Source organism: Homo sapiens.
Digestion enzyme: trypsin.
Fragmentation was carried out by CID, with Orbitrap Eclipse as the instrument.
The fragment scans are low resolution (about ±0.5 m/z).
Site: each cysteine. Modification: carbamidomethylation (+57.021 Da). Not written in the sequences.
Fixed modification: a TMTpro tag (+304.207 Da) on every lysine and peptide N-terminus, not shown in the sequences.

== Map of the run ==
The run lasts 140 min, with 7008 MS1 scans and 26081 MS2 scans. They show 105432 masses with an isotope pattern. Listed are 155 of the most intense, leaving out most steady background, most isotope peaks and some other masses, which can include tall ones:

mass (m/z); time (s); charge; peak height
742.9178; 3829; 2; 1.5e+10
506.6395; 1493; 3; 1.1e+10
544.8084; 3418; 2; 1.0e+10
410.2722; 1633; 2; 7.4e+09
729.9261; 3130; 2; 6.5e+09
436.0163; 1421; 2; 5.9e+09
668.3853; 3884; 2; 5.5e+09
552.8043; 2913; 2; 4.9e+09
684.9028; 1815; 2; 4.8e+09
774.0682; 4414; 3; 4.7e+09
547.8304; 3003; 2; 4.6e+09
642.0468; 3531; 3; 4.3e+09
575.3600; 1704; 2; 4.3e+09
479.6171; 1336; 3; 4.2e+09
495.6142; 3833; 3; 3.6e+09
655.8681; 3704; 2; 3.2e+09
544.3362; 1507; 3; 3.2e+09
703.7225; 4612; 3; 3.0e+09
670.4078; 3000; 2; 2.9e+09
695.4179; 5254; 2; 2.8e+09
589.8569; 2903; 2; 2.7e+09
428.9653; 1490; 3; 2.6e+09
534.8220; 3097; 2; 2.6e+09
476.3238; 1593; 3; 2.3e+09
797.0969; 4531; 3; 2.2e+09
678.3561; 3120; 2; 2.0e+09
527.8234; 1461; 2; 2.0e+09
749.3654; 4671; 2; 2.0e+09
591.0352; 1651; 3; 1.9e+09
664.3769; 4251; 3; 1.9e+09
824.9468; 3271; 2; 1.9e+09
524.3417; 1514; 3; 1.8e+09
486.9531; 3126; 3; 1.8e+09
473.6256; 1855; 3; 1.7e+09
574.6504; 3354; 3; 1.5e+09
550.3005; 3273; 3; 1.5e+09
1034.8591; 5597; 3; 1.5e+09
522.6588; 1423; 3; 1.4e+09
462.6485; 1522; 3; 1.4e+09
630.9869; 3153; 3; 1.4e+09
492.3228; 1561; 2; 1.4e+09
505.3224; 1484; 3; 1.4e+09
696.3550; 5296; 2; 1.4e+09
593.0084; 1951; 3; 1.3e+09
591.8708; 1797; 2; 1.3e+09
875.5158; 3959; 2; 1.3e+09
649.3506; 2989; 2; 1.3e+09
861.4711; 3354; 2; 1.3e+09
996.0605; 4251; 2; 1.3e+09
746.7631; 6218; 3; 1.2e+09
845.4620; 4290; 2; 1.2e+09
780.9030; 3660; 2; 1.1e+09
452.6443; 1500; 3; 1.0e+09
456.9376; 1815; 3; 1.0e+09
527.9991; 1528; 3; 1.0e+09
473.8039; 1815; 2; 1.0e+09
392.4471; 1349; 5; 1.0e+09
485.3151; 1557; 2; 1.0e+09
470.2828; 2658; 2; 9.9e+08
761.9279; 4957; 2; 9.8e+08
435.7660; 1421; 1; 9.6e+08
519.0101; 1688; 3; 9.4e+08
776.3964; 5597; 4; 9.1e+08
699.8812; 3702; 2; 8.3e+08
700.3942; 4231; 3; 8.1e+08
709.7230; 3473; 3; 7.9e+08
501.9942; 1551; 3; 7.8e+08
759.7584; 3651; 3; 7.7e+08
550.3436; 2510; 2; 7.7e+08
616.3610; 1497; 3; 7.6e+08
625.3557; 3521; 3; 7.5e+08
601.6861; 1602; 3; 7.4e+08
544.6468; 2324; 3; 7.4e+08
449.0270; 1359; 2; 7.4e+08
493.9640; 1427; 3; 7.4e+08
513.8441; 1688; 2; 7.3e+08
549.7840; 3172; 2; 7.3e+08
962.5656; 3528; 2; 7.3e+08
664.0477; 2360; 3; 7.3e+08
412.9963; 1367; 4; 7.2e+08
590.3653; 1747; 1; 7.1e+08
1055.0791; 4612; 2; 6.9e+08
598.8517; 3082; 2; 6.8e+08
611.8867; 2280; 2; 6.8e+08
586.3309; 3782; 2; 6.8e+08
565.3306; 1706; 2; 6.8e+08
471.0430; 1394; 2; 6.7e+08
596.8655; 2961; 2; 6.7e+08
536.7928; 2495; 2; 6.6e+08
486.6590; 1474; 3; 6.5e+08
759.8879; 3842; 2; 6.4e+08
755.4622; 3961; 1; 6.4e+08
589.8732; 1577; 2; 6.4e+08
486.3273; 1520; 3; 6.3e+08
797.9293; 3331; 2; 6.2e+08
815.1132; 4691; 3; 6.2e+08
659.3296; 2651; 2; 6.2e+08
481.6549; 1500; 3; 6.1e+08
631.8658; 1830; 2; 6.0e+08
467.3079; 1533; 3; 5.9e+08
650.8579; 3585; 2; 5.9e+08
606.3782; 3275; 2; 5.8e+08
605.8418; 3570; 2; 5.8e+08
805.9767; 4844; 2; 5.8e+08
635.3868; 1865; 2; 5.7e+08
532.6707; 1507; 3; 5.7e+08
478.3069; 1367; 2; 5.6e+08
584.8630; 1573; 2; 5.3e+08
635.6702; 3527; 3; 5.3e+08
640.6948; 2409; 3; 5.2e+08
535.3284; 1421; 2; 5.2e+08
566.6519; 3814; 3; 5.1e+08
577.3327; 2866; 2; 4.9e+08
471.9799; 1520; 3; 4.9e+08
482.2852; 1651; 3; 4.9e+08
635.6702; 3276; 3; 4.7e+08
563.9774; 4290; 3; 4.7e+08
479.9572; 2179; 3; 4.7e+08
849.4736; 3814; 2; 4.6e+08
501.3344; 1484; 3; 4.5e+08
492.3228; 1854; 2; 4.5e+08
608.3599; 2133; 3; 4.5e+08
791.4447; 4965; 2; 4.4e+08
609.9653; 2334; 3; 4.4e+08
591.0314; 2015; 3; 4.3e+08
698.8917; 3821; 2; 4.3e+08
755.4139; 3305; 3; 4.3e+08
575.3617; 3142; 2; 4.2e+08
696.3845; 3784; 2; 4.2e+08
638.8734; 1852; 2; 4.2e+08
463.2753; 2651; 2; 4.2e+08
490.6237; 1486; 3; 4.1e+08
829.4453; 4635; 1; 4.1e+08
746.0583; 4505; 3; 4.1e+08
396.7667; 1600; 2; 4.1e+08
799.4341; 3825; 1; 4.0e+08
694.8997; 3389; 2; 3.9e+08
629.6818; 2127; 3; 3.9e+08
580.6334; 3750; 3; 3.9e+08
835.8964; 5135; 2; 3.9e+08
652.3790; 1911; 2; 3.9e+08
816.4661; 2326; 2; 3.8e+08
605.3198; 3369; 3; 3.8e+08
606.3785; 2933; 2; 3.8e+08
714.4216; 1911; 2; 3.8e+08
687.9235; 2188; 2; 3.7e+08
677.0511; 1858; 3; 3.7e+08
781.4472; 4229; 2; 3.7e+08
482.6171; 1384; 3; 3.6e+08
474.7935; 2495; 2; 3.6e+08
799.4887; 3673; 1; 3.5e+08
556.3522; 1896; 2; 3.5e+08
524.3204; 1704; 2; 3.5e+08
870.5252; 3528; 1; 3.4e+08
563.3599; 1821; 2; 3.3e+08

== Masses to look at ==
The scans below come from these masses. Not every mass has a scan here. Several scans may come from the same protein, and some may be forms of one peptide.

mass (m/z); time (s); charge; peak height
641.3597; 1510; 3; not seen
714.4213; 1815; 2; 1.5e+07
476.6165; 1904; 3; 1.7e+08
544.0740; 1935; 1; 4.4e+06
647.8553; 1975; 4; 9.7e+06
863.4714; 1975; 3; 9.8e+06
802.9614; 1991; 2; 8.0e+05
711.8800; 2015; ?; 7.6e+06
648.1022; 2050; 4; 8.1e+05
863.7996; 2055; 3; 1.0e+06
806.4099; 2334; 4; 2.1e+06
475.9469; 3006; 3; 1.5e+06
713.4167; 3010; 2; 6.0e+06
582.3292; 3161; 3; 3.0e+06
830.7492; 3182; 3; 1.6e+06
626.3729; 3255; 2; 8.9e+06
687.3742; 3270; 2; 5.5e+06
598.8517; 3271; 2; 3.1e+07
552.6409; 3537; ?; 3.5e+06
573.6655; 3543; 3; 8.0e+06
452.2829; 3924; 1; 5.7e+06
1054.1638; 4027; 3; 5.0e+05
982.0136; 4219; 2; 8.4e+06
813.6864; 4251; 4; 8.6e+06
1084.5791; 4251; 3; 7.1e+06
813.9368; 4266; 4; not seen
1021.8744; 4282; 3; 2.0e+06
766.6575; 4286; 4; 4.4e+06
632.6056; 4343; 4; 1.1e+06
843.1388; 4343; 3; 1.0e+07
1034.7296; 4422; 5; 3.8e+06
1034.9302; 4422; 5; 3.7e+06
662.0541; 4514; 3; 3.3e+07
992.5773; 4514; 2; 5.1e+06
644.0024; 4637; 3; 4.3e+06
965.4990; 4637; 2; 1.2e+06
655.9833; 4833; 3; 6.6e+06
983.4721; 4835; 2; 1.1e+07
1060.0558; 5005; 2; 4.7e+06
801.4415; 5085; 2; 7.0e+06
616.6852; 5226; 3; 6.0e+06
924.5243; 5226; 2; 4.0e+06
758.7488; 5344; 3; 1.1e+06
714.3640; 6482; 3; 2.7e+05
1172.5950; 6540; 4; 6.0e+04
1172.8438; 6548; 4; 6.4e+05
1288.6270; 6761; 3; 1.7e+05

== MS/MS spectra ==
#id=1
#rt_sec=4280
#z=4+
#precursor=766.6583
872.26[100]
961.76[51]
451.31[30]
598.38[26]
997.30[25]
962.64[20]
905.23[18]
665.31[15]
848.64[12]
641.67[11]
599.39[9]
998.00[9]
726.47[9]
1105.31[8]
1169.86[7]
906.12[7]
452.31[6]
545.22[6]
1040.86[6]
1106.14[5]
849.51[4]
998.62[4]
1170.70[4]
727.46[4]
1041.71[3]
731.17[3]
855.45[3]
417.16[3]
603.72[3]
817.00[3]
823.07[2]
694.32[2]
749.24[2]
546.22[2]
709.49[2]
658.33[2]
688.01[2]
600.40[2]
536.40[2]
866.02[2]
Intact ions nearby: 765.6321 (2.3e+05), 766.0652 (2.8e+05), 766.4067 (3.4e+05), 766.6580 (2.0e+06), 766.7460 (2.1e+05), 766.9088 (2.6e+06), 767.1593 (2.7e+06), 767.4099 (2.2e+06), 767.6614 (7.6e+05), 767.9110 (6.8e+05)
Putative IDs:
* DLAQAPDMQGGHAVLIASEEQFK (confidence 90%)
Source protein: Lethal(2) giant larvae protein homolog 1 (LLGL1, Q15334)
Peak annotations: y1 = 451.31, y2 = 598.38, y3 = 726.47, y4 = 855.45, b14++ = 848.64, b15++ = 905.23, b16++ = 961.76, b17++ = 997.30, b18++ = 1040.86, b19++ = 1105.31, b20++ = 1169.86, y3-NH3 = 709.49, b7-NH3 = 998.62, y1 isotope = 452.31, y2 isotope = 599.39, y3 isotope = 727.46

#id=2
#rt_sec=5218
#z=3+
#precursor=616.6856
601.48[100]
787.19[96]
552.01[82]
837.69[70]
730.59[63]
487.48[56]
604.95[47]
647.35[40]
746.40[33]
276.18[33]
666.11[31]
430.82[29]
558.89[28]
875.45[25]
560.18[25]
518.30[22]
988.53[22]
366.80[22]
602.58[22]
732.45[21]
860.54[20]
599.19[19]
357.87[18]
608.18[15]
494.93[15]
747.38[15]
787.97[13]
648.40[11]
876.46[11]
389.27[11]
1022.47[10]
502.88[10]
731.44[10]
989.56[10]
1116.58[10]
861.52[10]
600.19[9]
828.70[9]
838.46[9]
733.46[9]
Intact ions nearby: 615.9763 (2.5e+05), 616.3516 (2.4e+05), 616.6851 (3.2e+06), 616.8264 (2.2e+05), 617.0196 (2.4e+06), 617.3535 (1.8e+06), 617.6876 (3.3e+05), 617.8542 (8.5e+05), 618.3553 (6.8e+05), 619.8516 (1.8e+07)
Putative IDs:
* INSLQLEVEELTR (confidence 99%)
Source protein: Isoform 3 of Protein RUFY3 (RUFY3, Q7L099-3) (or a close relative)
Peak annotations: y2 = 276.18, y3 = 389.27, y4 = 518.30, y5 = 647.35, y6 = 746.40, y7 = 875.45, y8 = 988.53, y8++ = 494.93, y9 = 1116.58, y9++ = 558.89, b4 = 732.45, b5 = 860.54, b5++ = 430.82, b6++ = 487.48, b7++ = 552.01, b8++ = 601.48, b9++ = 666.11, b10++ = 730.59, b11++ = 787.19, b12++ = 837.69, b12-H2O++ = 828.70, y5 isotope = 648.40, b4 isotope = 733.46, y6 isotope = 747.38, b5 isotope = 861.52, y7 isotope = 876.46, y8 isotope = 989.56

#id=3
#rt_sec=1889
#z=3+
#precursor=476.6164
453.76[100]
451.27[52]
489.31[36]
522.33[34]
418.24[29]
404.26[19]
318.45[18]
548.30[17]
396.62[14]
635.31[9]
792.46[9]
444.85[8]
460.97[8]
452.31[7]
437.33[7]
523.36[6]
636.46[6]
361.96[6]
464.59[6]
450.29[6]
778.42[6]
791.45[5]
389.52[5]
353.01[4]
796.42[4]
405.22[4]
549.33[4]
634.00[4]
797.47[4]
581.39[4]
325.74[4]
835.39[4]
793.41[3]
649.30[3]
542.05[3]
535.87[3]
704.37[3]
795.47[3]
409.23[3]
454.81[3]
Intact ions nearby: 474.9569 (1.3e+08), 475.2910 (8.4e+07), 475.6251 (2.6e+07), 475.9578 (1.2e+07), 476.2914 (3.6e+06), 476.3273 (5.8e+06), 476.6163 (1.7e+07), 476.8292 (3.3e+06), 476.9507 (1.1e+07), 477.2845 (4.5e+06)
Putative IDs:
* VSSAEGAAK (confidence 99%)
Source protein: Non-histone chromosomal protein HMG-14 (HMGN1, P05114)
Peak annotations: y1 = 451.27, y2 = 522.33, b1 = 404.26, b4 = 649.30, b5 = 778.42, b6 = 835.39, b6++ = 418.24, b7++ = 453.76, b8++ = 489.31, b7-H2O++ = 444.85, b1 isotope = 405.22, y1 isotope = 452.31, y2 isotope = 523.36

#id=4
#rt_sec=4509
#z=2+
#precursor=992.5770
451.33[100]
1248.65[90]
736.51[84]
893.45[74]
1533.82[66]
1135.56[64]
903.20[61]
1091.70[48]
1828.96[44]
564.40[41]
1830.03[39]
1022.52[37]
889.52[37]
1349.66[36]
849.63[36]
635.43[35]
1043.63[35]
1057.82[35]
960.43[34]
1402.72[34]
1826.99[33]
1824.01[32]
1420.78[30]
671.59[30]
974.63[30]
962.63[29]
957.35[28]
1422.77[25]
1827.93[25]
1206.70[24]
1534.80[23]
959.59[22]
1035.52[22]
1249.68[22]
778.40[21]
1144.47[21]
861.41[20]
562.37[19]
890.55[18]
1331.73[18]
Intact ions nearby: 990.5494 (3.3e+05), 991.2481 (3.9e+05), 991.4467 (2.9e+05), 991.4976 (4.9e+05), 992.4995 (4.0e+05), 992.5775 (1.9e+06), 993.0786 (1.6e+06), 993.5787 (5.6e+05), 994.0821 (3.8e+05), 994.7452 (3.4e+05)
Putative IDs:
* GSISEDELITAIK (confidence 99%)
Source protein: Reticulon-1 (RTN1, Q16799)
Peak annotations: y1 = 451.33, y2 = 564.40, y3 = 635.43, y4 = 736.51, y5 = 849.63, y6 = 962.63, y7 = 1091.70, y8 = 1206.70, y10 = 1422.77, b3 = 562.37, b5 = 778.40, b6 = 893.45, b7 = 1022.52, b8 = 1135.56, b9 = 1248.65, b10 = 1349.66, b11 = 1420.78, b12 = 1533.82, b10-H2O = 1331.73, b11-H2O = 1402.72, b9 isotope = 1249.68, b12 isotope = 1534.80

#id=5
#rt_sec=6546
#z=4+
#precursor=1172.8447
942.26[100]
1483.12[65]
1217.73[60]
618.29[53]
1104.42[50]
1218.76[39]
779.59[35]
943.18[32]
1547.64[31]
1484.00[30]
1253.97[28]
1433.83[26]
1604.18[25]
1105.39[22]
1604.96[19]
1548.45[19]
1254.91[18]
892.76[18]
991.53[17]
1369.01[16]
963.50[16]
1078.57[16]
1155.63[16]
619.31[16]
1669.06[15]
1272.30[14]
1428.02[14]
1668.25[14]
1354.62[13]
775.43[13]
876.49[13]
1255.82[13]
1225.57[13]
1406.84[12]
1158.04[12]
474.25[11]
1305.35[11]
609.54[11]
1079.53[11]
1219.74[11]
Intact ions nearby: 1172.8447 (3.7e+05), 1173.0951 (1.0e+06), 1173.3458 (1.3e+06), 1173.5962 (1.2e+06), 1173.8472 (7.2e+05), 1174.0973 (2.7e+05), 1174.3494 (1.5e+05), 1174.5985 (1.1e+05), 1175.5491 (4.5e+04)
Putative IDs:
* LSELEDLLPSRPEVPNIIGETEEVELQEFDSTR[+0.9840]GSGGGQR (confidence 40%)
* something else (confidence 60%)
Source protein: DnaJ homolog subfamily A member 2 (DNAJA2, O60884), if the peptide is right
Peak annotations: y5 = 474.25, y7 = 618.29, y8 = 775.43, y10 = 963.50, y11 = 1078.57, y12 = 1225.57, y13 = 1354.62, y32+++ = 1158.04, b6 = 991.53, b8 = 1217.73, b8++ = 609.54, b11++ = 779.59, b13++ = 892.76, b14++ = 942.26, b17++ = 1104.42, b20++ = 1253.97, b22++ = 1369.01, b24++ = 1483.12, b25++ = 1547.64, b26++ = 1604.18, b27++ = 1668.25, y9 or b5 = 876.49, y7 isotope = 619.31, y11 isotope = 1079.53, b8 isotope = 1218.76

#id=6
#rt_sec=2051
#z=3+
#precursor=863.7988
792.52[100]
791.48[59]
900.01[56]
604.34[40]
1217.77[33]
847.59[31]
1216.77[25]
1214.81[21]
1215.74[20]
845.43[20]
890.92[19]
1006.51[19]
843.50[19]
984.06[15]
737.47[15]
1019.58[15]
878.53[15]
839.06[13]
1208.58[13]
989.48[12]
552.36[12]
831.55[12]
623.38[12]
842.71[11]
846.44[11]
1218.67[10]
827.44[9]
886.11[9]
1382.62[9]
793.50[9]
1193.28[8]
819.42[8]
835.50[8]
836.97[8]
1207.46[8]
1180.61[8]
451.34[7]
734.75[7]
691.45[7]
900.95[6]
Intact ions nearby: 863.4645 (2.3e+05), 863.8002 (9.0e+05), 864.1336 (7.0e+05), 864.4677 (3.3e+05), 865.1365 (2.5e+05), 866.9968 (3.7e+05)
Putative IDs:
* KPEEDSSSN[+0.9840]QSPAATK (confidence 98%)
Source protein: Reticulon-1 (RTN1, Q16799)
Peak annotations: y1 = 451.34, y2 = 552.36, y3 = 623.38, y5 = 791.48, y6 = 878.53, y7 = 1006.51, y9 = 1208.58, y11 = 1382.62, b1 = 737.47, b5 = 1207.46, b5++ = 604.34, b7++ = 691.45, b8++ = 734.75, b9++ = 792.52, b11++ = 900.01, b13++ = 984.06, b14++ = 1019.58, y7-NH3 = 989.48, b10-H2O++ = 847.59, b11-H2O++ = 890.92

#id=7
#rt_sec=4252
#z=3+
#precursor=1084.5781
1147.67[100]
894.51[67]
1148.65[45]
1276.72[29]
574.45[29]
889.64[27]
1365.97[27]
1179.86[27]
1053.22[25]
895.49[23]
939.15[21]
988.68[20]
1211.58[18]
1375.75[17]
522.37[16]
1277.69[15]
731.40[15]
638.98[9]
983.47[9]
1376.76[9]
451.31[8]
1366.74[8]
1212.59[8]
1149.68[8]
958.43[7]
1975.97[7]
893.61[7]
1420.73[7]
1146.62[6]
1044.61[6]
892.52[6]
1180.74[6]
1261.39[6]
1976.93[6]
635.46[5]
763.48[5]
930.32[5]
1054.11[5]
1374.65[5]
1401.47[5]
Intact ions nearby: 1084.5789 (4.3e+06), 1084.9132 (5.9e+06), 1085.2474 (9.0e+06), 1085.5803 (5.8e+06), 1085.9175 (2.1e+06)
Putative IDs:
* VQAQYPGVCINNEVVEPSAEQIAK (confidence 99%)
Source protein: Histamine N-methyltransferase (HNMT, P50135)
Peak annotations: y1 = 451.31, y2 = 522.37, y3 = 635.46, y4 = 763.48, y5 = 892.52, y9 = 1276.72, y9++ = 638.98, y10 = 1375.75, y19++ = 1179.86, y20++ = 1261.39, b4 = 731.40, b5 = 894.51, b10 = 1420.73, b13++ = 889.64, b14++ = 939.15, b15 = 1975.97, b15++ = 988.68, b22++ = 1365.97, b23++ = 1401.47, y8++ or b8++ = 574.45, y16++ or b16++ = 1053.22, y8 or b8 = 1147.67, b5 isotope = 895.49, y9 isotope = 1277.69, y10 isotope = 1376.76, b15 isotope = 1976.93

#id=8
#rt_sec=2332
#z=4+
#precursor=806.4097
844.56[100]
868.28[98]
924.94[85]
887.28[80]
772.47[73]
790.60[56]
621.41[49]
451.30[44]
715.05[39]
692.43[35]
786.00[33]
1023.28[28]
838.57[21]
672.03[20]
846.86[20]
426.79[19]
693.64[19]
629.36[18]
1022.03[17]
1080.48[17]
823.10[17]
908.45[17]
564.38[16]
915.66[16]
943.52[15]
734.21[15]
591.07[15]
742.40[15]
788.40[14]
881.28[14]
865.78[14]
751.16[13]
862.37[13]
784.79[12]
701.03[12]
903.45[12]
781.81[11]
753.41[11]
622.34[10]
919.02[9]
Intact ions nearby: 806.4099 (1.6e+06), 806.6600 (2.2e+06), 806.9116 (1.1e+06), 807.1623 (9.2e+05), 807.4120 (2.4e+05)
Putative IDs:
* KDQGGYTM[+15.9949]HQDQEGDTDAGLK (confidence 99%)
Source protein: Microtubule-associated protein tau (MAPT, P10636)
Peak annotations: y1 = 451.30, y2 = 564.38, y3 = 621.41, y4 = 692.43, y6 = 908.45, y8 = 1080.48, b2++ = 426.79, b8++ = 753.41, b11++ = 943.52, b13+++ = 715.05, b15+++ = 772.47, b17+++ = 844.56, b18+++ = 868.28, b19+++ = 887.28, b20+++ = 924.94, b6++ or b11+++ = 629.36, y3 isotope = 622.34

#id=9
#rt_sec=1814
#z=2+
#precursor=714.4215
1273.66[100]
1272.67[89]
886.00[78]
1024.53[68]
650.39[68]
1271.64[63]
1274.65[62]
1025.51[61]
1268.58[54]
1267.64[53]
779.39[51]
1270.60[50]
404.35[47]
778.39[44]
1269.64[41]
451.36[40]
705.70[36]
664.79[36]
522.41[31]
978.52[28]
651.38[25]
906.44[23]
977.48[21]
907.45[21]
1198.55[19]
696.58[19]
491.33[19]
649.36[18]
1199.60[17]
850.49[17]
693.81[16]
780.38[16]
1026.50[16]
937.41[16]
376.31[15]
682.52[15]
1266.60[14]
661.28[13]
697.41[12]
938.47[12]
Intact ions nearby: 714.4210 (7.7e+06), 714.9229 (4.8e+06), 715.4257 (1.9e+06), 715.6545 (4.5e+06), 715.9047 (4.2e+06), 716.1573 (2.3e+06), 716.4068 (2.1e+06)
The same neutral mass as scan 3, in a different charge state. Shared peaks include that scan's b1, b4, b5, y1 and y2.
Putative IDs:
* VSSAEGAAK (confidence 99%)
Source protein: Non-histone chromosomal protein HMG-14 (HMGN1, P05114)
Peak annotations: y1 = 451.36, y2 = 522.41, y4 = 650.39, y5 = 779.39, y6 = 850.49, y7 = 937.41, y8 = 1024.53, b1 = 404.35, b2 = 491.33, b4 = 649.36, b5 = 778.39, b7 = 906.44, b8 = 977.48, a1 = 376.31, precursor-H2O++ = 705.70, y4 isotope = 651.38, y5 isotope = 780.38

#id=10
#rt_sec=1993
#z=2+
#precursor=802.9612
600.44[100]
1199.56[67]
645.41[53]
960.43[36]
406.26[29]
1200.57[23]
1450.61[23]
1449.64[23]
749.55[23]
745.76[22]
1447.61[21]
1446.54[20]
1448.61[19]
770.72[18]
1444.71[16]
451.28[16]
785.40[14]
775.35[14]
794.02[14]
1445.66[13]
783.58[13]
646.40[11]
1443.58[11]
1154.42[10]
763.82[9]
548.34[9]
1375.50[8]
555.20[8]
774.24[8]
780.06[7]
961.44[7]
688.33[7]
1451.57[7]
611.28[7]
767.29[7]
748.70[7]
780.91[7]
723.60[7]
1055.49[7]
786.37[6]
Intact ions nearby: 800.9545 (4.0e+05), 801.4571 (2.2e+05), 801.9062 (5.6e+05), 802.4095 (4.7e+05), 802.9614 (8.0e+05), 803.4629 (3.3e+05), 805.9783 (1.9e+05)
Putative IDs:
* TPPSSGEPPK (confidence 99%)
Source protein: Microtubule-associated protein tau (MAPT, P10636)
Peak annotations: y1 = 451.28, y2 = 548.34, y3 = 645.41, y9 = 1199.56, b1 = 406.26, b7 = 960.43, b9 = 1154.42, y9++ or b3 = 600.44, precursor-H2O++ = 794.02, y3 isotope = 646.40, b7 isotope = 961.44, y9 isotope = 1200.57

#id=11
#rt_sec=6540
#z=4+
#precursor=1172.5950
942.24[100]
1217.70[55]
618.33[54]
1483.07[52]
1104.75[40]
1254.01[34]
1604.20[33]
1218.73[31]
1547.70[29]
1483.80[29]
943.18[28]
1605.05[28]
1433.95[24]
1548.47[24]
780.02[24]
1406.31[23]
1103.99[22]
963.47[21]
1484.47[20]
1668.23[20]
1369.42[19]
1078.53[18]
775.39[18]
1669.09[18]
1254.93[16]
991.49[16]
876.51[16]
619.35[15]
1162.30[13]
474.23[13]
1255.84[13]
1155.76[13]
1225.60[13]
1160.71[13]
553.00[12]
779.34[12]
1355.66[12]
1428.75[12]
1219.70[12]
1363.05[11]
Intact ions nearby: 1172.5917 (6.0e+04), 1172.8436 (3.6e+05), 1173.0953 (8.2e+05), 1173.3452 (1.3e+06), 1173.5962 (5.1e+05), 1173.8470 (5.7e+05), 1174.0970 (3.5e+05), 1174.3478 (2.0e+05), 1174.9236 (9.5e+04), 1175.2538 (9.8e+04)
Putative IDs:
* LSELEDLLPSRPEVPNIIGETEEVELQEFDSTRGSGGGQR (confidence 90%)
Source protein: DnaJ homolog subfamily A member 2 (DNAJA2, O60884)
Peak annotations: y5 = 474.23, y7 = 618.33, b5 = 876.51, b6 = 991.49, b7 = 1104.75, b7++ = 553.00, b8 = 1217.70, b11++ = 779.34, b14++ = 942.24, b18++ = 1160.71, b20++ = 1254.01, b24++ = 1483.07, b25++ = 1547.70, b26++ = 1604.20, b27++ = 1668.23, y7 isotope = 619.35, b8 isotope = 1218.73

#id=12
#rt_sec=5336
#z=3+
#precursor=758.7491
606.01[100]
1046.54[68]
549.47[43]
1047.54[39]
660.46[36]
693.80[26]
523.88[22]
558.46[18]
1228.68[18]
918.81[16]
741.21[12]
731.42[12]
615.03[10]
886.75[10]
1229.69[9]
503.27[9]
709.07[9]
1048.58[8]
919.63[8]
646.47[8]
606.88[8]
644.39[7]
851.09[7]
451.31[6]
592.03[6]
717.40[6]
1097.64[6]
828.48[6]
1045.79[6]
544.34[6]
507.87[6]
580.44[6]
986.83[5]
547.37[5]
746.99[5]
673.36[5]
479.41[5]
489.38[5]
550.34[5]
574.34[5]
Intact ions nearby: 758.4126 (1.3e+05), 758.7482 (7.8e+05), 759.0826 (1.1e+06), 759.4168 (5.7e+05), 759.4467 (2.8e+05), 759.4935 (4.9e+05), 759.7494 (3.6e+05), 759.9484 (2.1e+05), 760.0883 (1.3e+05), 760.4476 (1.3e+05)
Putative IDs:
* IAPLEEGTLPFN[+0.9840]LAEAQR (confidence 80%)
* something else (confidence 20%)
Source protein: Electrogenic aspartate/glutamate antiporter SLC25A13, mitochondrial (SLC25A13, Q9UJS0), if the peptide is right
Peak annotations: y4 = 503.27, y5 = 574.34, y9 = 1046.54, y9++ = 523.88, y10++ = 580.44, b2 = 489.38, b5 = 828.48, b9 = 1228.68, b9++ = 615.03, b13++ = 851.09, b14++ = 886.75, b8-H2O = 1097.64, b9-H2O++ = 606.01, a3 or b8++ = 558.46, y9 isotope = 1047.54, b9 isotope = 1229.69

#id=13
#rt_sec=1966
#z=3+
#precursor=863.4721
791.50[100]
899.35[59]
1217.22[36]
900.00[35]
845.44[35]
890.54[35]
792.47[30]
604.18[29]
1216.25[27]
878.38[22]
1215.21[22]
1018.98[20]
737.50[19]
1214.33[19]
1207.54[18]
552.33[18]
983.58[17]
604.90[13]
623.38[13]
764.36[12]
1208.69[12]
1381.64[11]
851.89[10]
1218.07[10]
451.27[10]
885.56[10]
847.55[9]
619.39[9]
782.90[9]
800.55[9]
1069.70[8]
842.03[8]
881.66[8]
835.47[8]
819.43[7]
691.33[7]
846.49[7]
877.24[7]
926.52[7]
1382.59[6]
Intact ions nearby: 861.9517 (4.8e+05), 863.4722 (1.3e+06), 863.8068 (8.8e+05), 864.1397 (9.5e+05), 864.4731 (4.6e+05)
Relative to scan 6, the neutral mass is about 0.98 Da lighter. Recurring here: that scan's b1, b13++, y1, y2, y3 and y5.
Putative IDs:
* KPEEDSSSNQSPAATK (confidence 99%)
Source protein: Reticulon-1 (RTN1, Q16799)
Peak annotations: y1 = 451.27, y2 = 552.33, y3 = 623.38, y5 = 791.50, y15++ = 926.52, b1 = 737.50, b11++ = 899.35, b13++ = 983.58, b14++ = 1018.98, b15++ = 1069.70, b9-H2O++ = 782.90, b11-H2O++ = 890.54, y9++ or b5++ = 604.18, y6 or y14++ = 878.38, y9 or b5 = 1207.54, y11 or b7 = 1381.64, y5 isotope = 792.47

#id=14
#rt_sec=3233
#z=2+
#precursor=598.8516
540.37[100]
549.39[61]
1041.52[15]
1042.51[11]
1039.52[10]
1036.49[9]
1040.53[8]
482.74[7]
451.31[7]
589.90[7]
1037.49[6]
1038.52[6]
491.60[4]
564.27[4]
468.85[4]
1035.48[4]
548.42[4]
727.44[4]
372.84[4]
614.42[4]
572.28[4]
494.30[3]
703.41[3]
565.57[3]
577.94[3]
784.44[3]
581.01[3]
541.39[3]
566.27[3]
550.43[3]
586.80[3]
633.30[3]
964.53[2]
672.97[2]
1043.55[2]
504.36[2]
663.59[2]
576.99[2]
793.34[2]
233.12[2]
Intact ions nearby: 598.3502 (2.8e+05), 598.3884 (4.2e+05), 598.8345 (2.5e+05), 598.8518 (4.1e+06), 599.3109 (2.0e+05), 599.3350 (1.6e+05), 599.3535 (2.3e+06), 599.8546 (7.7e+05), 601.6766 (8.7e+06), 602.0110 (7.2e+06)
Putative IDs:
* VGELVYGR (confidence 40%)
* RGIIGYDV (confidence 20%)
* something else (confidence 40%)
More than one peptide fits the precursor and some of the fragments.
Source protein: Glutamate receptor 3 (GRIA3, P42263) (or a close relative), if the peptide is right
Peak annotations for the first candidate: y4 = 494.30, y7 = 793.34, b4 = 703.41, b3-H2O = 572.28, b5-H2O = 784.44, precursor-H2O++ = 589.90

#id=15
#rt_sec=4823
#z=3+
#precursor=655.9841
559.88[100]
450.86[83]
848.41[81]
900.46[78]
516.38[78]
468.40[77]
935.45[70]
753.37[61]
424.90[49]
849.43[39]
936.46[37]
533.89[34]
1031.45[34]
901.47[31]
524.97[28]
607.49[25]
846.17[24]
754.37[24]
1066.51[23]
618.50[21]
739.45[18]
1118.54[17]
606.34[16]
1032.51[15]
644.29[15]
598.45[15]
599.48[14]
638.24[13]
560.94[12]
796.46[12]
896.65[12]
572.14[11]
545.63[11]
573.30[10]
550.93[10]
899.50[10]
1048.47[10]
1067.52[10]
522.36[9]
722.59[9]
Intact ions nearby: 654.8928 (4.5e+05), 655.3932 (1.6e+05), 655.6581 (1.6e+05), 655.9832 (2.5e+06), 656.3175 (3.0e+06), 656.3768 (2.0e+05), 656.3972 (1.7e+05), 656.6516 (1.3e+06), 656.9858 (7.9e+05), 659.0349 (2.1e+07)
Putative IDs:
* N[+0.9840]GEFFMSPNDFVTR (confidence 85%)
* something else (confidence 15%)
Source protein: Electrogenic aspartate/glutamate antiporter SLC25A13, mitochondrial (SLC25A13, Q9UJS0)
Peak annotations: y4 = 522.36, y7 = 848.41, y7++ = 424.90, y8 = 935.45, y8++ = 468.40, y9 = 1066.51, y9++ = 533.89, y10++ = 607.49, b3 = 606.34, b4 = 753.37, b5 = 900.46, b6 = 1031.45, b7 = 1118.54, b7++ = 559.88, b11++ = 796.46, b12++ = 846.17, b13++ = 896.65, y9-H2O = 1048.47, y10-H2O++ = 598.45, b7-H2O++ = 550.93, b4 isotope = 754.37, y7 isotope = 849.43, b5 isotope = 901.47, y8 isotope = 936.46, b6 isotope = 1032.51, y9 isotope = 1067.52

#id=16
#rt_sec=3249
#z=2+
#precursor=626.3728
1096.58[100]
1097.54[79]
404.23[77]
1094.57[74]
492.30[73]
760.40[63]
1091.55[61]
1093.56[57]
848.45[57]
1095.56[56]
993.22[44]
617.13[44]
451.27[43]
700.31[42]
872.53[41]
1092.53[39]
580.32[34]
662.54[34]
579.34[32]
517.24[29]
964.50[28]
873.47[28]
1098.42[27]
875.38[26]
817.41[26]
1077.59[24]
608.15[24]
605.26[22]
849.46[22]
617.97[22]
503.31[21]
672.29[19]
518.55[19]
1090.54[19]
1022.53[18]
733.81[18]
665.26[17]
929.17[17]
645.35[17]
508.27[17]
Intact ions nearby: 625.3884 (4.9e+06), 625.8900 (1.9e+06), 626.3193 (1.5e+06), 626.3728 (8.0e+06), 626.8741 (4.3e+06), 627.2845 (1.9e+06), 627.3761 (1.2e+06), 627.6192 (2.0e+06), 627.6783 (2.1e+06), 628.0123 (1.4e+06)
Putative IDs:
* VVQEGFLR (confidence 99%)
Source protein: Microtubule-associated protein tau (MAPT, P10636)
Peak annotations: y4 = 492.30, y7 = 848.45, b1 = 404.23, b2 = 503.31, b4 = 760.40, b5 = 817.41, b6 = 964.50, b7 = 1077.59, precursor-H2O++ = 617.13, y7 isotope = 849.46

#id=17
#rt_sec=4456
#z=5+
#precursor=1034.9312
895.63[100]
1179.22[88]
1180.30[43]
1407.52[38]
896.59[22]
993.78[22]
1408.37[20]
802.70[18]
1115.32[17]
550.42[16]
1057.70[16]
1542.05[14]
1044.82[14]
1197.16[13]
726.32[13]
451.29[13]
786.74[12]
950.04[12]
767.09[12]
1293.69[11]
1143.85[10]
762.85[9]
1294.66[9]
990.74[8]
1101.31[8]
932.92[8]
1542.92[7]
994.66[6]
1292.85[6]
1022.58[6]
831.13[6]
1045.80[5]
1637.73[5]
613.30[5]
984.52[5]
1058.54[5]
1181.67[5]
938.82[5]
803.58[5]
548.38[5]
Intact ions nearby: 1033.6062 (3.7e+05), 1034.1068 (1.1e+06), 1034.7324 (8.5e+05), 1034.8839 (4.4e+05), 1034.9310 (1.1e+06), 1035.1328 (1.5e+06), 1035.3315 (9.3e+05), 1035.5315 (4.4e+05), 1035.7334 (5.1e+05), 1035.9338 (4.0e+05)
Putative IDs:
* KQPPGSEEAAGEPVQN[+0.9840]GAPEEEQLPPESSYSLLAENSYVK isolated at M+1 (confidence 75%)
* KQPPGSEEAAGEPVQNGAPEEEQLPPESSYSLLAEN[+0.9840]SYVK isolated at M+1 (confidence 10%)
* something else (confidence 15%)
Source protein: AP-3 complex subunit delta-1 (AP3D1, O14617)
Peak annotations for the first candidate: y1 = 451.29, y2 = 550.42, y16++ = 1044.82, y17++ = 1101.31, y22++ = 1407.52, b9++ = 767.09, b10++ = 802.70, b11++ = 831.13, b12++ = 895.63, b14++ = 993.78, b15++ = 1057.70, b16++ = 1115.32, b17++ = 1143.85, b18++ = 1179.22, b24++ = 1542.05

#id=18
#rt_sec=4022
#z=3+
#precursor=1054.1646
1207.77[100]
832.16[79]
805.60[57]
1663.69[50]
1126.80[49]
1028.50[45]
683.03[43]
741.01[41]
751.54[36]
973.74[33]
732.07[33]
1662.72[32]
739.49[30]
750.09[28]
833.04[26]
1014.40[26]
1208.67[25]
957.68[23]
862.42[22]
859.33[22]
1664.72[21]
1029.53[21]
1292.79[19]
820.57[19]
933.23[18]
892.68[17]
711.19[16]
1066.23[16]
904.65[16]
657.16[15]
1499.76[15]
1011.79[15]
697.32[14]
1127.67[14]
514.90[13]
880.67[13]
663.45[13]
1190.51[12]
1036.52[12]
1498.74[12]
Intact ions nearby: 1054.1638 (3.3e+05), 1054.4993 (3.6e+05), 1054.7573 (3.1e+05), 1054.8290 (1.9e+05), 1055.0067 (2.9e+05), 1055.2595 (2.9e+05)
Putative IDs:
* QSHAASAAPQASSPPDYTMAWAEYYR (confidence 90%)
Source protein: Far upstream element-binding protein 3 (FUBP3, Q96I24)
Peak annotations: y9 = 1190.51, y13 = 1662.72, y13++ = 832.16, b3 = 657.16, b7 = 957.68, b8 = 1028.50, b8++ = 514.90, b13 = 1498.74, b13++ = 750.09, b16++ = 904.65, b18++ = 1036.52, b13-H2O++ = 741.01, b8 isotope = 1029.53

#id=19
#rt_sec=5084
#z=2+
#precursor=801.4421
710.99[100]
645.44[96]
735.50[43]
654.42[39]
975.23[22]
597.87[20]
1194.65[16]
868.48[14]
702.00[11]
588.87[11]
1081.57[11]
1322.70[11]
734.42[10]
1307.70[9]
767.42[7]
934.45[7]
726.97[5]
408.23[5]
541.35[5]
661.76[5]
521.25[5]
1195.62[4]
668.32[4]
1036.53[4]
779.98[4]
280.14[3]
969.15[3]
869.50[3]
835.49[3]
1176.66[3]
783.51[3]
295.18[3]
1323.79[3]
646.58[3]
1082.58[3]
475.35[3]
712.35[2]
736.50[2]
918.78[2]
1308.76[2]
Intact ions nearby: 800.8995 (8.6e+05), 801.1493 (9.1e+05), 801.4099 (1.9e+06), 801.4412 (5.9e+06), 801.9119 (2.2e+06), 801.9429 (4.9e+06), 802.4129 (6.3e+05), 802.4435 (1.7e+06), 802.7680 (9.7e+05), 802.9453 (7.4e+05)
Putative IDs:
* GIYETPAGTILY (confidence 90%)
Source protein: Argininosuccinate synthase (ASS1, P00966)
Peak annotations: y2 = 295.18, y3 = 408.23, y7 = 734.42, y8 = 835.49, b2 = 475.35, b4 = 767.42, b5 = 868.48, b7 = 1036.53, b9 = 1194.65, b10 = 1307.70, b9-H2O = 1176.66, b5 isotope = 869.50, b9 isotope = 1195.62, b10 isotope = 1308.76

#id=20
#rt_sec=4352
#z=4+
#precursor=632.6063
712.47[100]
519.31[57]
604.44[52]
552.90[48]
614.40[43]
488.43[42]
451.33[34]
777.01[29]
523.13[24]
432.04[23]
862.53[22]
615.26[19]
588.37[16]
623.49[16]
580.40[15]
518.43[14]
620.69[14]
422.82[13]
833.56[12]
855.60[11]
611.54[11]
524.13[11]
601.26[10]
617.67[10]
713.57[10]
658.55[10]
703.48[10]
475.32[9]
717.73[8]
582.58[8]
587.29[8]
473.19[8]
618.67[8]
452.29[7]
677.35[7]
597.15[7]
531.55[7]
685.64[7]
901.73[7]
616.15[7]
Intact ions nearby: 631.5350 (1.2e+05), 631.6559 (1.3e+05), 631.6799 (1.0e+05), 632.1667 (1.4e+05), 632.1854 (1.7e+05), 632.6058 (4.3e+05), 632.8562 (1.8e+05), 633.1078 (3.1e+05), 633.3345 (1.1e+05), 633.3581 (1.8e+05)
Putative IDs:
* ITLTEIEPSVETTTQEK (confidence 90%)
Source protein: Reticulon-1 (RTN1, Q16799)
Peak annotations: y1 = 451.33, y2 = 580.40, y8++ = 620.69, y10++ = 712.47, y11++ = 777.01, y12++ = 833.56, b2 = 519.31, b5 = 862.53, b6++ = 488.43, b7++ = 552.90, b8++ = 601.26, b3-H2O = 614.40, b10-H2O++ = 685.64, b14-H2O++ = 901.73, a3 = 604.44, y1 isotope = 452.29, b3-H2O isotope = 615.26

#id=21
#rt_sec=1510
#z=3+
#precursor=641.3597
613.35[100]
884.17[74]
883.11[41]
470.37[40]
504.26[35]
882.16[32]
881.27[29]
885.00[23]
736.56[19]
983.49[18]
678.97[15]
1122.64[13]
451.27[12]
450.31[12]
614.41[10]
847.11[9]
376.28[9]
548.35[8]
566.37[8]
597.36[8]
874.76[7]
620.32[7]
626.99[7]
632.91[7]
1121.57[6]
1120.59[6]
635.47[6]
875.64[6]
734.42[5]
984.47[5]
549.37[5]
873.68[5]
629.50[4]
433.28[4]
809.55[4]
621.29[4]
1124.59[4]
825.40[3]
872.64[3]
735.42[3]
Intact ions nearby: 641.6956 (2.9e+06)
Putative IDs:
* SKDGTGSDDK (confidence 99%)
Source protein: Microtubule-associated protein tau (MAPT, P10636)
Peak annotations: y1 = 451.27, y2 = 566.37, y5 = 825.40, y7 = 983.49, b3++ = 470.37, b8++ = 678.97, b9++ = 736.56, y1-H2O = 433.28, y2-H2O = 548.35, precursor-H2O+++ = 635.47, y7 isotope = 984.47

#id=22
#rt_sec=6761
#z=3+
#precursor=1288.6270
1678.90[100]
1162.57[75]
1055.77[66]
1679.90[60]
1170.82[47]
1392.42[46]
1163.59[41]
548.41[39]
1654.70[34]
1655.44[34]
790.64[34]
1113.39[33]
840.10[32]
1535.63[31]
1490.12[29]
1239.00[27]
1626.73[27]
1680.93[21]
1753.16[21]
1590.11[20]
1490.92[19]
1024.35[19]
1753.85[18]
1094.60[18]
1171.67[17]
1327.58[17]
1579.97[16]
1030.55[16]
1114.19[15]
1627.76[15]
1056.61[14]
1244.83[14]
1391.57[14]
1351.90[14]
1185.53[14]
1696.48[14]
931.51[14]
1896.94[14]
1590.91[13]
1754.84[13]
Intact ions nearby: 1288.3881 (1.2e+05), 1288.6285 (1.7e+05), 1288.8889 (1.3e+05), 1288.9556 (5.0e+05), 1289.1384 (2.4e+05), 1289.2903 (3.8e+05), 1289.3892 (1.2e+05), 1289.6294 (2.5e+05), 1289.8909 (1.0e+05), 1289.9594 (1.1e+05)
Putative IDs:
* ESPLSLYNEELVSMNVQGDYEPTDATGFININ (confidence 90%)
Source protein: Argininosuccinate synthase (ASS1, P00966)
Peak annotations: y11 = 1162.57, y15 = 1626.73, b6 = 931.51, b7 = 1094.60, b11 = 1579.97, b12 = 1678.90, b12++ = 840.10, b14 = 1896.94, b16++ = 1055.77, b21++ = 1351.90, b28++ = 1696.48, b29++ = 1753.16, y11 isotope = 1163.59, y15 isotope = 1627.76, b12 isotope = 1679.90

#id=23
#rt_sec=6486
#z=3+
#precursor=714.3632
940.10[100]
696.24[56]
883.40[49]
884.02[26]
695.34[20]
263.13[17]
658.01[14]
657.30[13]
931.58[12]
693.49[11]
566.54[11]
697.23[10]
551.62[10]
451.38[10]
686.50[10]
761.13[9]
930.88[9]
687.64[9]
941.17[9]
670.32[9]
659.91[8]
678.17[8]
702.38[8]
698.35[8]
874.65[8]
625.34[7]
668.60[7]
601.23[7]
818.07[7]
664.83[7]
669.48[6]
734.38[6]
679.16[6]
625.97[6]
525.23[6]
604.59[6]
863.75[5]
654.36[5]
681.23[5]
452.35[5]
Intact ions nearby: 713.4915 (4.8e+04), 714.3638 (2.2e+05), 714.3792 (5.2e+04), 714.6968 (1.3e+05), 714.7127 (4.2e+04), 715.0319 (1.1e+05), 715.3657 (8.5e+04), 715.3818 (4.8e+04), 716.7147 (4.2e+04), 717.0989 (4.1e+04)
Putative IDs:
* VTDIDNSAESAINMLPF (confidence 60%)
* something else (confidence 40%)
Source protein: Wolframin (WFS1, O76024), if the peptide is right
Peak annotations: y2 = 263.13, y6 = 734.38, b9++ = 625.34, b12++ = 761.13, b13++ = 818.07, b14++ = 883.40, b15++ = 940.10, b10-H2O++ = 659.91, b11-H2O++ = 695.34, b15-H2O++ = 930.88

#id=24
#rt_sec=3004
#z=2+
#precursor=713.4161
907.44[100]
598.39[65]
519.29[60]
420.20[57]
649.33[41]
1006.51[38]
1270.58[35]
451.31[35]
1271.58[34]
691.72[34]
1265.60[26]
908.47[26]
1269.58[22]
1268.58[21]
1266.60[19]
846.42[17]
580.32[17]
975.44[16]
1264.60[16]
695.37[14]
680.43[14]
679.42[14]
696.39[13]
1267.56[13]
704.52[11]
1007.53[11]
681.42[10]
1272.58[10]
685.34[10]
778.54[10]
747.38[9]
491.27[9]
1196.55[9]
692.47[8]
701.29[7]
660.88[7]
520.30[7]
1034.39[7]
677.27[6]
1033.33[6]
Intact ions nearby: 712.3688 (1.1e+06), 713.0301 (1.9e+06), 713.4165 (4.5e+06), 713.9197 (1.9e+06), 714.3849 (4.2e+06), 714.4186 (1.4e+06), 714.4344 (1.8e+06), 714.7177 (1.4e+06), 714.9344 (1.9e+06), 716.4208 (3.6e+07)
Putative IDs:
* DVPMVEK (confidence 95%)
Source protein: AP-3 complex subunit delta-1 (AP3D1, O14617)
Peak annotations: y1 = 451.31, y2 = 580.32, y3 = 679.42, y5 = 907.44, y6 = 1006.51, b1 = 420.20, b2 = 519.29, b4 = 747.38, b5 = 846.42, b6 = 975.44, b3-H2O = 598.39, a2 = 491.27, precursor-H2O++ = 704.52, b2 isotope = 520.30, y5 isotope = 908.47, y6 isotope = 1007.53

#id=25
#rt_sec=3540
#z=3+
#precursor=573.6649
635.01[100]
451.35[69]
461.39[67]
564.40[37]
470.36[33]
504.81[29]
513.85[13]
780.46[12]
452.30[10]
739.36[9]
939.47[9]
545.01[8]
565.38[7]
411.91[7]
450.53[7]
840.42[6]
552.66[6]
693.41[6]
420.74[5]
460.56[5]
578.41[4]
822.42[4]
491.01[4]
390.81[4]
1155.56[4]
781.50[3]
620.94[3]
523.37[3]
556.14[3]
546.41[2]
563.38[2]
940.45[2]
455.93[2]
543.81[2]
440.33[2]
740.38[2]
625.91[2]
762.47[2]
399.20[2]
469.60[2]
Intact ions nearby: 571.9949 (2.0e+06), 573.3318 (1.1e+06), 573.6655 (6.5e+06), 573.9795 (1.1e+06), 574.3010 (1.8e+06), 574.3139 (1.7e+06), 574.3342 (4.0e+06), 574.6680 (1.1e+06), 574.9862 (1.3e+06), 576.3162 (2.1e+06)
Putative IDs:
* AYEASLSEIK (confidence 99%)
Source protein: Microtubule-associated tumor suppressor 1 (MTUS1, Q9ULD2)
Peak annotations: y1 = 451.35, y2 = 564.40, y3 = 693.41, y4 = 780.46, y4++ = 390.81, y6++ = 491.01, b4 = 739.36, b6 = 939.47, b6++ = 470.36, b7++ = 513.85, b8 = 1155.56, b8++ = 578.41, b9++ = 635.01, y2-H2O = 546.41, b6-H2O++ = 461.39, b7-H2O++ = 504.81, y1 isotope = 452.30, y2 isotope = 565.38, b4 isotope = 740.38, y4 isotope = 781.50, b6 isotope = 940.45

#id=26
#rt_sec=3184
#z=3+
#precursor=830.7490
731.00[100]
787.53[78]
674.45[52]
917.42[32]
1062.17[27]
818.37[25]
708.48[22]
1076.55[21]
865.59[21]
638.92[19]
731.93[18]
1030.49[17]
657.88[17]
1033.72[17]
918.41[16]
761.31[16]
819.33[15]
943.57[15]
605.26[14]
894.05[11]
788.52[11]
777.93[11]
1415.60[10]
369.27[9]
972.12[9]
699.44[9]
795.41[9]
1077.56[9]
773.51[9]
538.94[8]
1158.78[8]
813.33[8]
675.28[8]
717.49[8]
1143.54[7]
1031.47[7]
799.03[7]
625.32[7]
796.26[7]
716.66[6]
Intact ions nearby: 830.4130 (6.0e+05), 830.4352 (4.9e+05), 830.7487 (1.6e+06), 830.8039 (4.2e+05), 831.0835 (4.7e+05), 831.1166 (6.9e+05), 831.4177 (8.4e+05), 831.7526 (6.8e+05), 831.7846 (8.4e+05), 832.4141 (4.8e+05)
Putative IDs:
* AMAHCGSQEALIVGGVGCNVR (confidence 99%)
Source protein: tRNA N6-adenosine threonylcarbamoyltransferase (OSGEP, Q9NPF4)
Peak annotations: y5 = 605.26, y7 = 761.31, y8 = 818.37, y9 = 917.42, y10 = 1030.49, y11 = 1143.54, b9++ = 638.92, b10++ = 674.45, b11++ = 731.00, b12++ = 787.53, b14++ = 865.59, b15++ = 894.05, b16++ = 943.57, b17++ = 972.12, b20++ = 1158.78, y8 isotope = 819.33, y9 isotope = 918.41, y10 isotope = 1031.47

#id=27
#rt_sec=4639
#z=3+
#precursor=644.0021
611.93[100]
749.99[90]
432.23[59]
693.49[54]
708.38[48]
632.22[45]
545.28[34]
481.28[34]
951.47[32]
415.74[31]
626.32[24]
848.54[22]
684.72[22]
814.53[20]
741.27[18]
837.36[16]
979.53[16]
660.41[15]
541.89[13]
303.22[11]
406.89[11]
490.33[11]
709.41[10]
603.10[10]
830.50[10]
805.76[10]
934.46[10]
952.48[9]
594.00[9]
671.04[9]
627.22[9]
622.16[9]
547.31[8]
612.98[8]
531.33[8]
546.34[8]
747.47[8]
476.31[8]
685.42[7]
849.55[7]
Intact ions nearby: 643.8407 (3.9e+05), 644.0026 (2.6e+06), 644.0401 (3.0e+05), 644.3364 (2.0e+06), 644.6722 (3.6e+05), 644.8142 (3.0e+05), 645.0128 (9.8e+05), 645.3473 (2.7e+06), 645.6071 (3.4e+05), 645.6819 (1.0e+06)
Putative IDs:
* LLESTMNEYIEQR (confidence 99%)
Source protein: Glutamate receptor 3 (GRIA3, P42263) (or a close relative)
Peak annotations: y2 = 303.22, y3 = 432.23, y4 = 545.28, y5 = 708.38, y6 = 837.36, y7 = 951.47, y7++ = 476.31, y8++ = 541.89, b2 = 531.33, b3 = 660.41, b4 = 747.47, b5 = 848.54, b6 = 979.53, b6++ = 490.33, b7++ = 547.31, b8++ = 611.93, b9++ = 693.49, b10++ = 749.99, b11++ = 814.53, y7-NH3 = 934.46, b5-H2O = 830.50, b6-H2O++ = 481.28, y4 isotope = 546.34, y5 isotope = 709.41, b5 isotope = 849.55, y7 isotope = 952.48

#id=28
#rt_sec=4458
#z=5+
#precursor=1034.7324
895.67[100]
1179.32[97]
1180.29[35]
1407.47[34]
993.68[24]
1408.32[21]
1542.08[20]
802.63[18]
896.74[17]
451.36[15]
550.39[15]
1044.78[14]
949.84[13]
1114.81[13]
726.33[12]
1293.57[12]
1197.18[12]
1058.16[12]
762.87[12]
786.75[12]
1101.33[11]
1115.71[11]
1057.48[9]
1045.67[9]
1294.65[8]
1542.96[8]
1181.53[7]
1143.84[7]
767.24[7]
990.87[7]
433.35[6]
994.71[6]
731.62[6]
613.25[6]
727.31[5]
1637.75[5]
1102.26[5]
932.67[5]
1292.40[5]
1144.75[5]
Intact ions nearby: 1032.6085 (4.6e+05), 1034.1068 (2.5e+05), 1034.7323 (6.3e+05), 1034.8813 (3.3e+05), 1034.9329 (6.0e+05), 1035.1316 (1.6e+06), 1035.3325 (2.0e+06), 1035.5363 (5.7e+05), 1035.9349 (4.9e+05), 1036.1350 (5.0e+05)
Putative IDs:
* KQPPGSEEAAGEPVQN[+0.9840]GAPEEEQLPPESSYSLLAENSYVK (confidence 60%)
* something else (confidence 40%)
Source protein: AP-3 complex subunit delta-1 (AP3D1, O14617), if the peptide is right
Peak annotations: y1 = 451.36, y2 = 550.39, y7 = 1114.81, y16++ = 1044.78, y17++ = 1101.33, y22++ = 1407.47, b8++ = 731.62, b9++ = 767.24, b10++ = 802.63, b12++ = 895.67, b14++ = 993.68, b15++ = 1057.48, b17++ = 1143.84, b18++ = 1179.32, b20++ = 1292.40, b24++ = 1542.08, y7 isotope = 1115.71

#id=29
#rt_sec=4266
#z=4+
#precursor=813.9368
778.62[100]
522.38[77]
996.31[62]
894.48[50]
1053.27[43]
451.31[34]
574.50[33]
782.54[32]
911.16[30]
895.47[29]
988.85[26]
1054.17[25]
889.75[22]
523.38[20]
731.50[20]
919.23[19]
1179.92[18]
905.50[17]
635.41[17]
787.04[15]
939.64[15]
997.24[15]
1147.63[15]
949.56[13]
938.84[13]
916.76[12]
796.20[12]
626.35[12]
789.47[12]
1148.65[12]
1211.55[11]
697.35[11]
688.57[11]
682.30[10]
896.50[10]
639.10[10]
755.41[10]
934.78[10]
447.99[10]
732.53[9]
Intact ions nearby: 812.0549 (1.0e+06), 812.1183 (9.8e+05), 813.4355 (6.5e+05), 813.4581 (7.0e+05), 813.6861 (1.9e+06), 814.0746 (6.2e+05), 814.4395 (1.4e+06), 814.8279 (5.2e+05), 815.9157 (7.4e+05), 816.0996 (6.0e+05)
Putative IDs:
* VQAQYPGVCINNEVVEPSAEQIAK isolated at M+1 (confidence 85%)
* something else (confidence 15%)
Source protein: Histamine N-methyltransferase (HNMT, P50135)
Peak annotations: y1 = 451.31, y2 = 522.38, y3 = 635.41, y9++ = 639.10, y10++ = 688.57, y14++ = 916.76, y19++ = 1179.92, b4 = 731.50, b5 = 894.48, b13++ = 889.75, b14++ = 938.84, b15++ = 988.85, y8++ or b8++ = 574.50, y16++ or b16++ = 1053.27, y8 or b8 = 1147.63, y2 isotope = 523.38, b4 isotope = 732.53, b5 isotope = 895.47

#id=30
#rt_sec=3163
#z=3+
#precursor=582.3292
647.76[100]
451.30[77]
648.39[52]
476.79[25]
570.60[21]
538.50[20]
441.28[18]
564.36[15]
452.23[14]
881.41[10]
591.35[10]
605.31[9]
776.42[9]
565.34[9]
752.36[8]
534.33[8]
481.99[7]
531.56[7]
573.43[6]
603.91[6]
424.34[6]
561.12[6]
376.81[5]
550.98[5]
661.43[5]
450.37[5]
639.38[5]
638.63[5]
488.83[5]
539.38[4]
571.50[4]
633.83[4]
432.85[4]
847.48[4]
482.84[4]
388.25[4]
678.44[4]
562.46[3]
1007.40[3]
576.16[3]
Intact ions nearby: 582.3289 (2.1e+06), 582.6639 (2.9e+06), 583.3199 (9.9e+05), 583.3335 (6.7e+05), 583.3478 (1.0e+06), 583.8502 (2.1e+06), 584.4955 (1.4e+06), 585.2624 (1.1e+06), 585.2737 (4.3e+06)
Putative IDs:
* TQAFEADNLK (confidence 99%)
Source protein: Rho-associated protein kinase 1 (ROCK1, Q13464)
Peak annotations: y1 = 451.30, y2 = 564.36, y3 = 678.44, y7++ = 570.60, b3 = 605.31, b4 = 752.36, b5 = 881.41, b5++ = 441.28, b6++ = 476.79, b8++ = 591.35, b9++ = 647.76, y4-NH3 = 776.42, y5-NH3 = 847.48, y1 isotope = 452.23

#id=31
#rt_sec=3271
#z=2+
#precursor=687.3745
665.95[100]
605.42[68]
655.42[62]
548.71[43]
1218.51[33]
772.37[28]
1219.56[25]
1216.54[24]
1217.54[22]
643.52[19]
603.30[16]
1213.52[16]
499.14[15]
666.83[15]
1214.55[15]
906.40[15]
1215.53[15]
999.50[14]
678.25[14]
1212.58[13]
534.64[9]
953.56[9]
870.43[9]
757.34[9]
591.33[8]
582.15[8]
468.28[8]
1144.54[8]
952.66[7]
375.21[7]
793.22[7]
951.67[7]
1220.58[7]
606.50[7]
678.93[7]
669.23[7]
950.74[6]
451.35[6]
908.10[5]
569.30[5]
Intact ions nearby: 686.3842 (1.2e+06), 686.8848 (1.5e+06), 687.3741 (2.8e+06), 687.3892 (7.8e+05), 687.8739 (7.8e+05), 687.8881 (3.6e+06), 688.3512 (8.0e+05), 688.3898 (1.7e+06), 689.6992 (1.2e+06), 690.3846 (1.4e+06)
Putative IDs:
* YTGMLETVR (confidence 90%)
Source protein: Unconventional myosin-IXb (MYO9B, Q13459) (or a close relative)
Peak annotations: y3 = 375.21, y8 = 906.40, b1 = 468.28, b2 = 569.30, b4 = 757.34, b5 = 870.43, b6 = 999.50, precursor-H2O++ = 678.25

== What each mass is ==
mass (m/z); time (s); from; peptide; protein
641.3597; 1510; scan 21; SKDGTGSDDK; MAPT
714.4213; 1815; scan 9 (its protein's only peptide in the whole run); VSSAEGAAK; HMGN1 (rests on one peptide)
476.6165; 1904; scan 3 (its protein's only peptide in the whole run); VSSAEGAAK; HMGN1 (rests on one peptide)
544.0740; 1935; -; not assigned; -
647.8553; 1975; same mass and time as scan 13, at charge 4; KPEEDSSSNQSPAATK; RTN1
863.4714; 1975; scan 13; KPEEDSSSNQSPAATK; RTN1
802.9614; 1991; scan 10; TPPSSGEPPK; MAPT
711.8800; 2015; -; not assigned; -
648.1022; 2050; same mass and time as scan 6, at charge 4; KPEEDSSSN[+0.9840]QSPAATK; RTN1
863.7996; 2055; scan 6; KPEEDSSSN[+0.9840]QSPAATK; RTN1
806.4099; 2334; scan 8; KDQGGYTM[+15.9949]HQDQEGDTDAGLK; MAPT
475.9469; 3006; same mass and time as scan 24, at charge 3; DVPMVEK; AP3D1
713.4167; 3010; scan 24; DVPMVEK; AP3D1
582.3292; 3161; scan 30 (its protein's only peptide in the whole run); TQAFEADNLK; ROCK1 (rests on one peptide)
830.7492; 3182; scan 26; AMAHCGSQEALIVGGVGCNVR; OSGEP
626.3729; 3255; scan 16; VVQEGFLR; MAPT
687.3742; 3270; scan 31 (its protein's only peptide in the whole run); YTGMLETVR; MYO9B (or a close relative) (rests on one peptide)
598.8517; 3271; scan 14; VGELVYGR (only a guess); GRIA3 (or a close relative), if the peptide is right
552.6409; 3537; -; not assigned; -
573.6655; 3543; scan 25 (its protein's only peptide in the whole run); AYEASLSEIK; MTUS1 (rests on one peptide)
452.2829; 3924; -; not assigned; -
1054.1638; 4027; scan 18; QSHAASAAPQASSPPDYTMAWAEYYR; FUBP3
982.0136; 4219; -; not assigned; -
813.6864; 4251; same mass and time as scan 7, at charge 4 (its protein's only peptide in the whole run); VQAQYPGVCINNEVVEPSAEQIAK; HNMT (rests on one peptide)
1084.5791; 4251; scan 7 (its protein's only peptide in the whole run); VQAQYPGVCINNEVVEPSAEQIAK; HNMT (rests on one peptide)
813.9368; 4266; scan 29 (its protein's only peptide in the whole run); VQAQYPGVCINNEVVEPSAEQIAK isolated at M+1; HNMT (rests on one peptide)
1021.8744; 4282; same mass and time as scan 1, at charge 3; DLAQAPDMQGGHAVLIASEEQFK; LLGL1
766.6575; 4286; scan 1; DLAQAPDMQGGHAVLIASEEQFK; LLGL1
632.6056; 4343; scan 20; ITLTEIEPSVETTTQEK; RTN1
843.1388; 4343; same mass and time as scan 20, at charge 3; ITLTEIEPSVETTTQEK; RTN1
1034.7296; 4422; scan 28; KQPPGSEEAAGEPVQN[+0.9840]GAPEEEQLPPESSYSLLAENSYVK (uncertain); AP3D1, if the peptide is right
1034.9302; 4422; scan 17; KQPPGSEEAAGEPVQN[+0.9840]GAPEEEQLPPESSYSLLAENSYVK isolated at M+1 (uncertain); AP3D1
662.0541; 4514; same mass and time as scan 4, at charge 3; GSISEDELITAIK; RTN1
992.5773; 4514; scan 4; GSISEDELITAIK; RTN1
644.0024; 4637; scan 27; LLESTMNEYIEQR; GRIA3 (or a close relative)
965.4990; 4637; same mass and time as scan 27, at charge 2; LLESTMNEYIEQR; GRIA3 (or a close relative)
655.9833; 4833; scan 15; N[+0.9840]GEFFMSPNDFVTR; SLC25A13
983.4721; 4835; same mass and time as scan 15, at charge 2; N[+0.9840]GEFFMSPNDFVTR; SLC25A13
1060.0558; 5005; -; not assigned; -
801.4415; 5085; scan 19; GIYETPAGTILY; ASS1
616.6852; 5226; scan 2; INSLQLEVEELTR; RUFY3 (or a close relative)
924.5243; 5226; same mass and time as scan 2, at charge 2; INSLQLEVEELTR; RUFY3 (or a close relative)
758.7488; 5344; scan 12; IAPLEEGTLPFN[+0.9840]LAEAQR (uncertain); SLC25A13, if the peptide is right
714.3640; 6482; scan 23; VTDIDNSAESAINMLPF (uncertain); WFS1, if the peptide is right
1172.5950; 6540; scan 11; LSELEDLLPSRPEVPNIIGETEEVELQEFDSTRGSGGGQR; DNAJA2
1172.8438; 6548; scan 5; LSELEDLLPSRPEVPNIIGETEEVELQEFDSTR[+0.9840]GSGGGQR (only a guess); DNAJA2, if the peptide is right
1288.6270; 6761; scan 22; ESPLSLYNEELVSMNVQGDYEPTDATGFININ; ASS1

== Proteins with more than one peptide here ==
- Scans 4, 6, 13 and 20: 3 peptides of Reticulon-1 (RTN1, Q16799). These scans cover residues 283-299, 349-361 and 553-568 of its 776 residues.
- Scans 8, 10, 16 and 21: 4 peptides of Microtubule-associated protein tau (MAPT, P10636). These scans cover residues 24-44, 131-138, 382-391 and 498-507 of its 758 residues.
- Scans 17 and 24: 2 peptides of AP-3 complex subunit delta-1 (AP3D1, O14617). These scans cover residues 833-839 and 893-932 of its 1153 residues. Scan 28 may belong here too.
- Scans 19 and 22: 2 peptides of Argininosuccinate synthase (ASS1, P00966). These scans cover residues 280-291 and 364-395 of its 412 residues.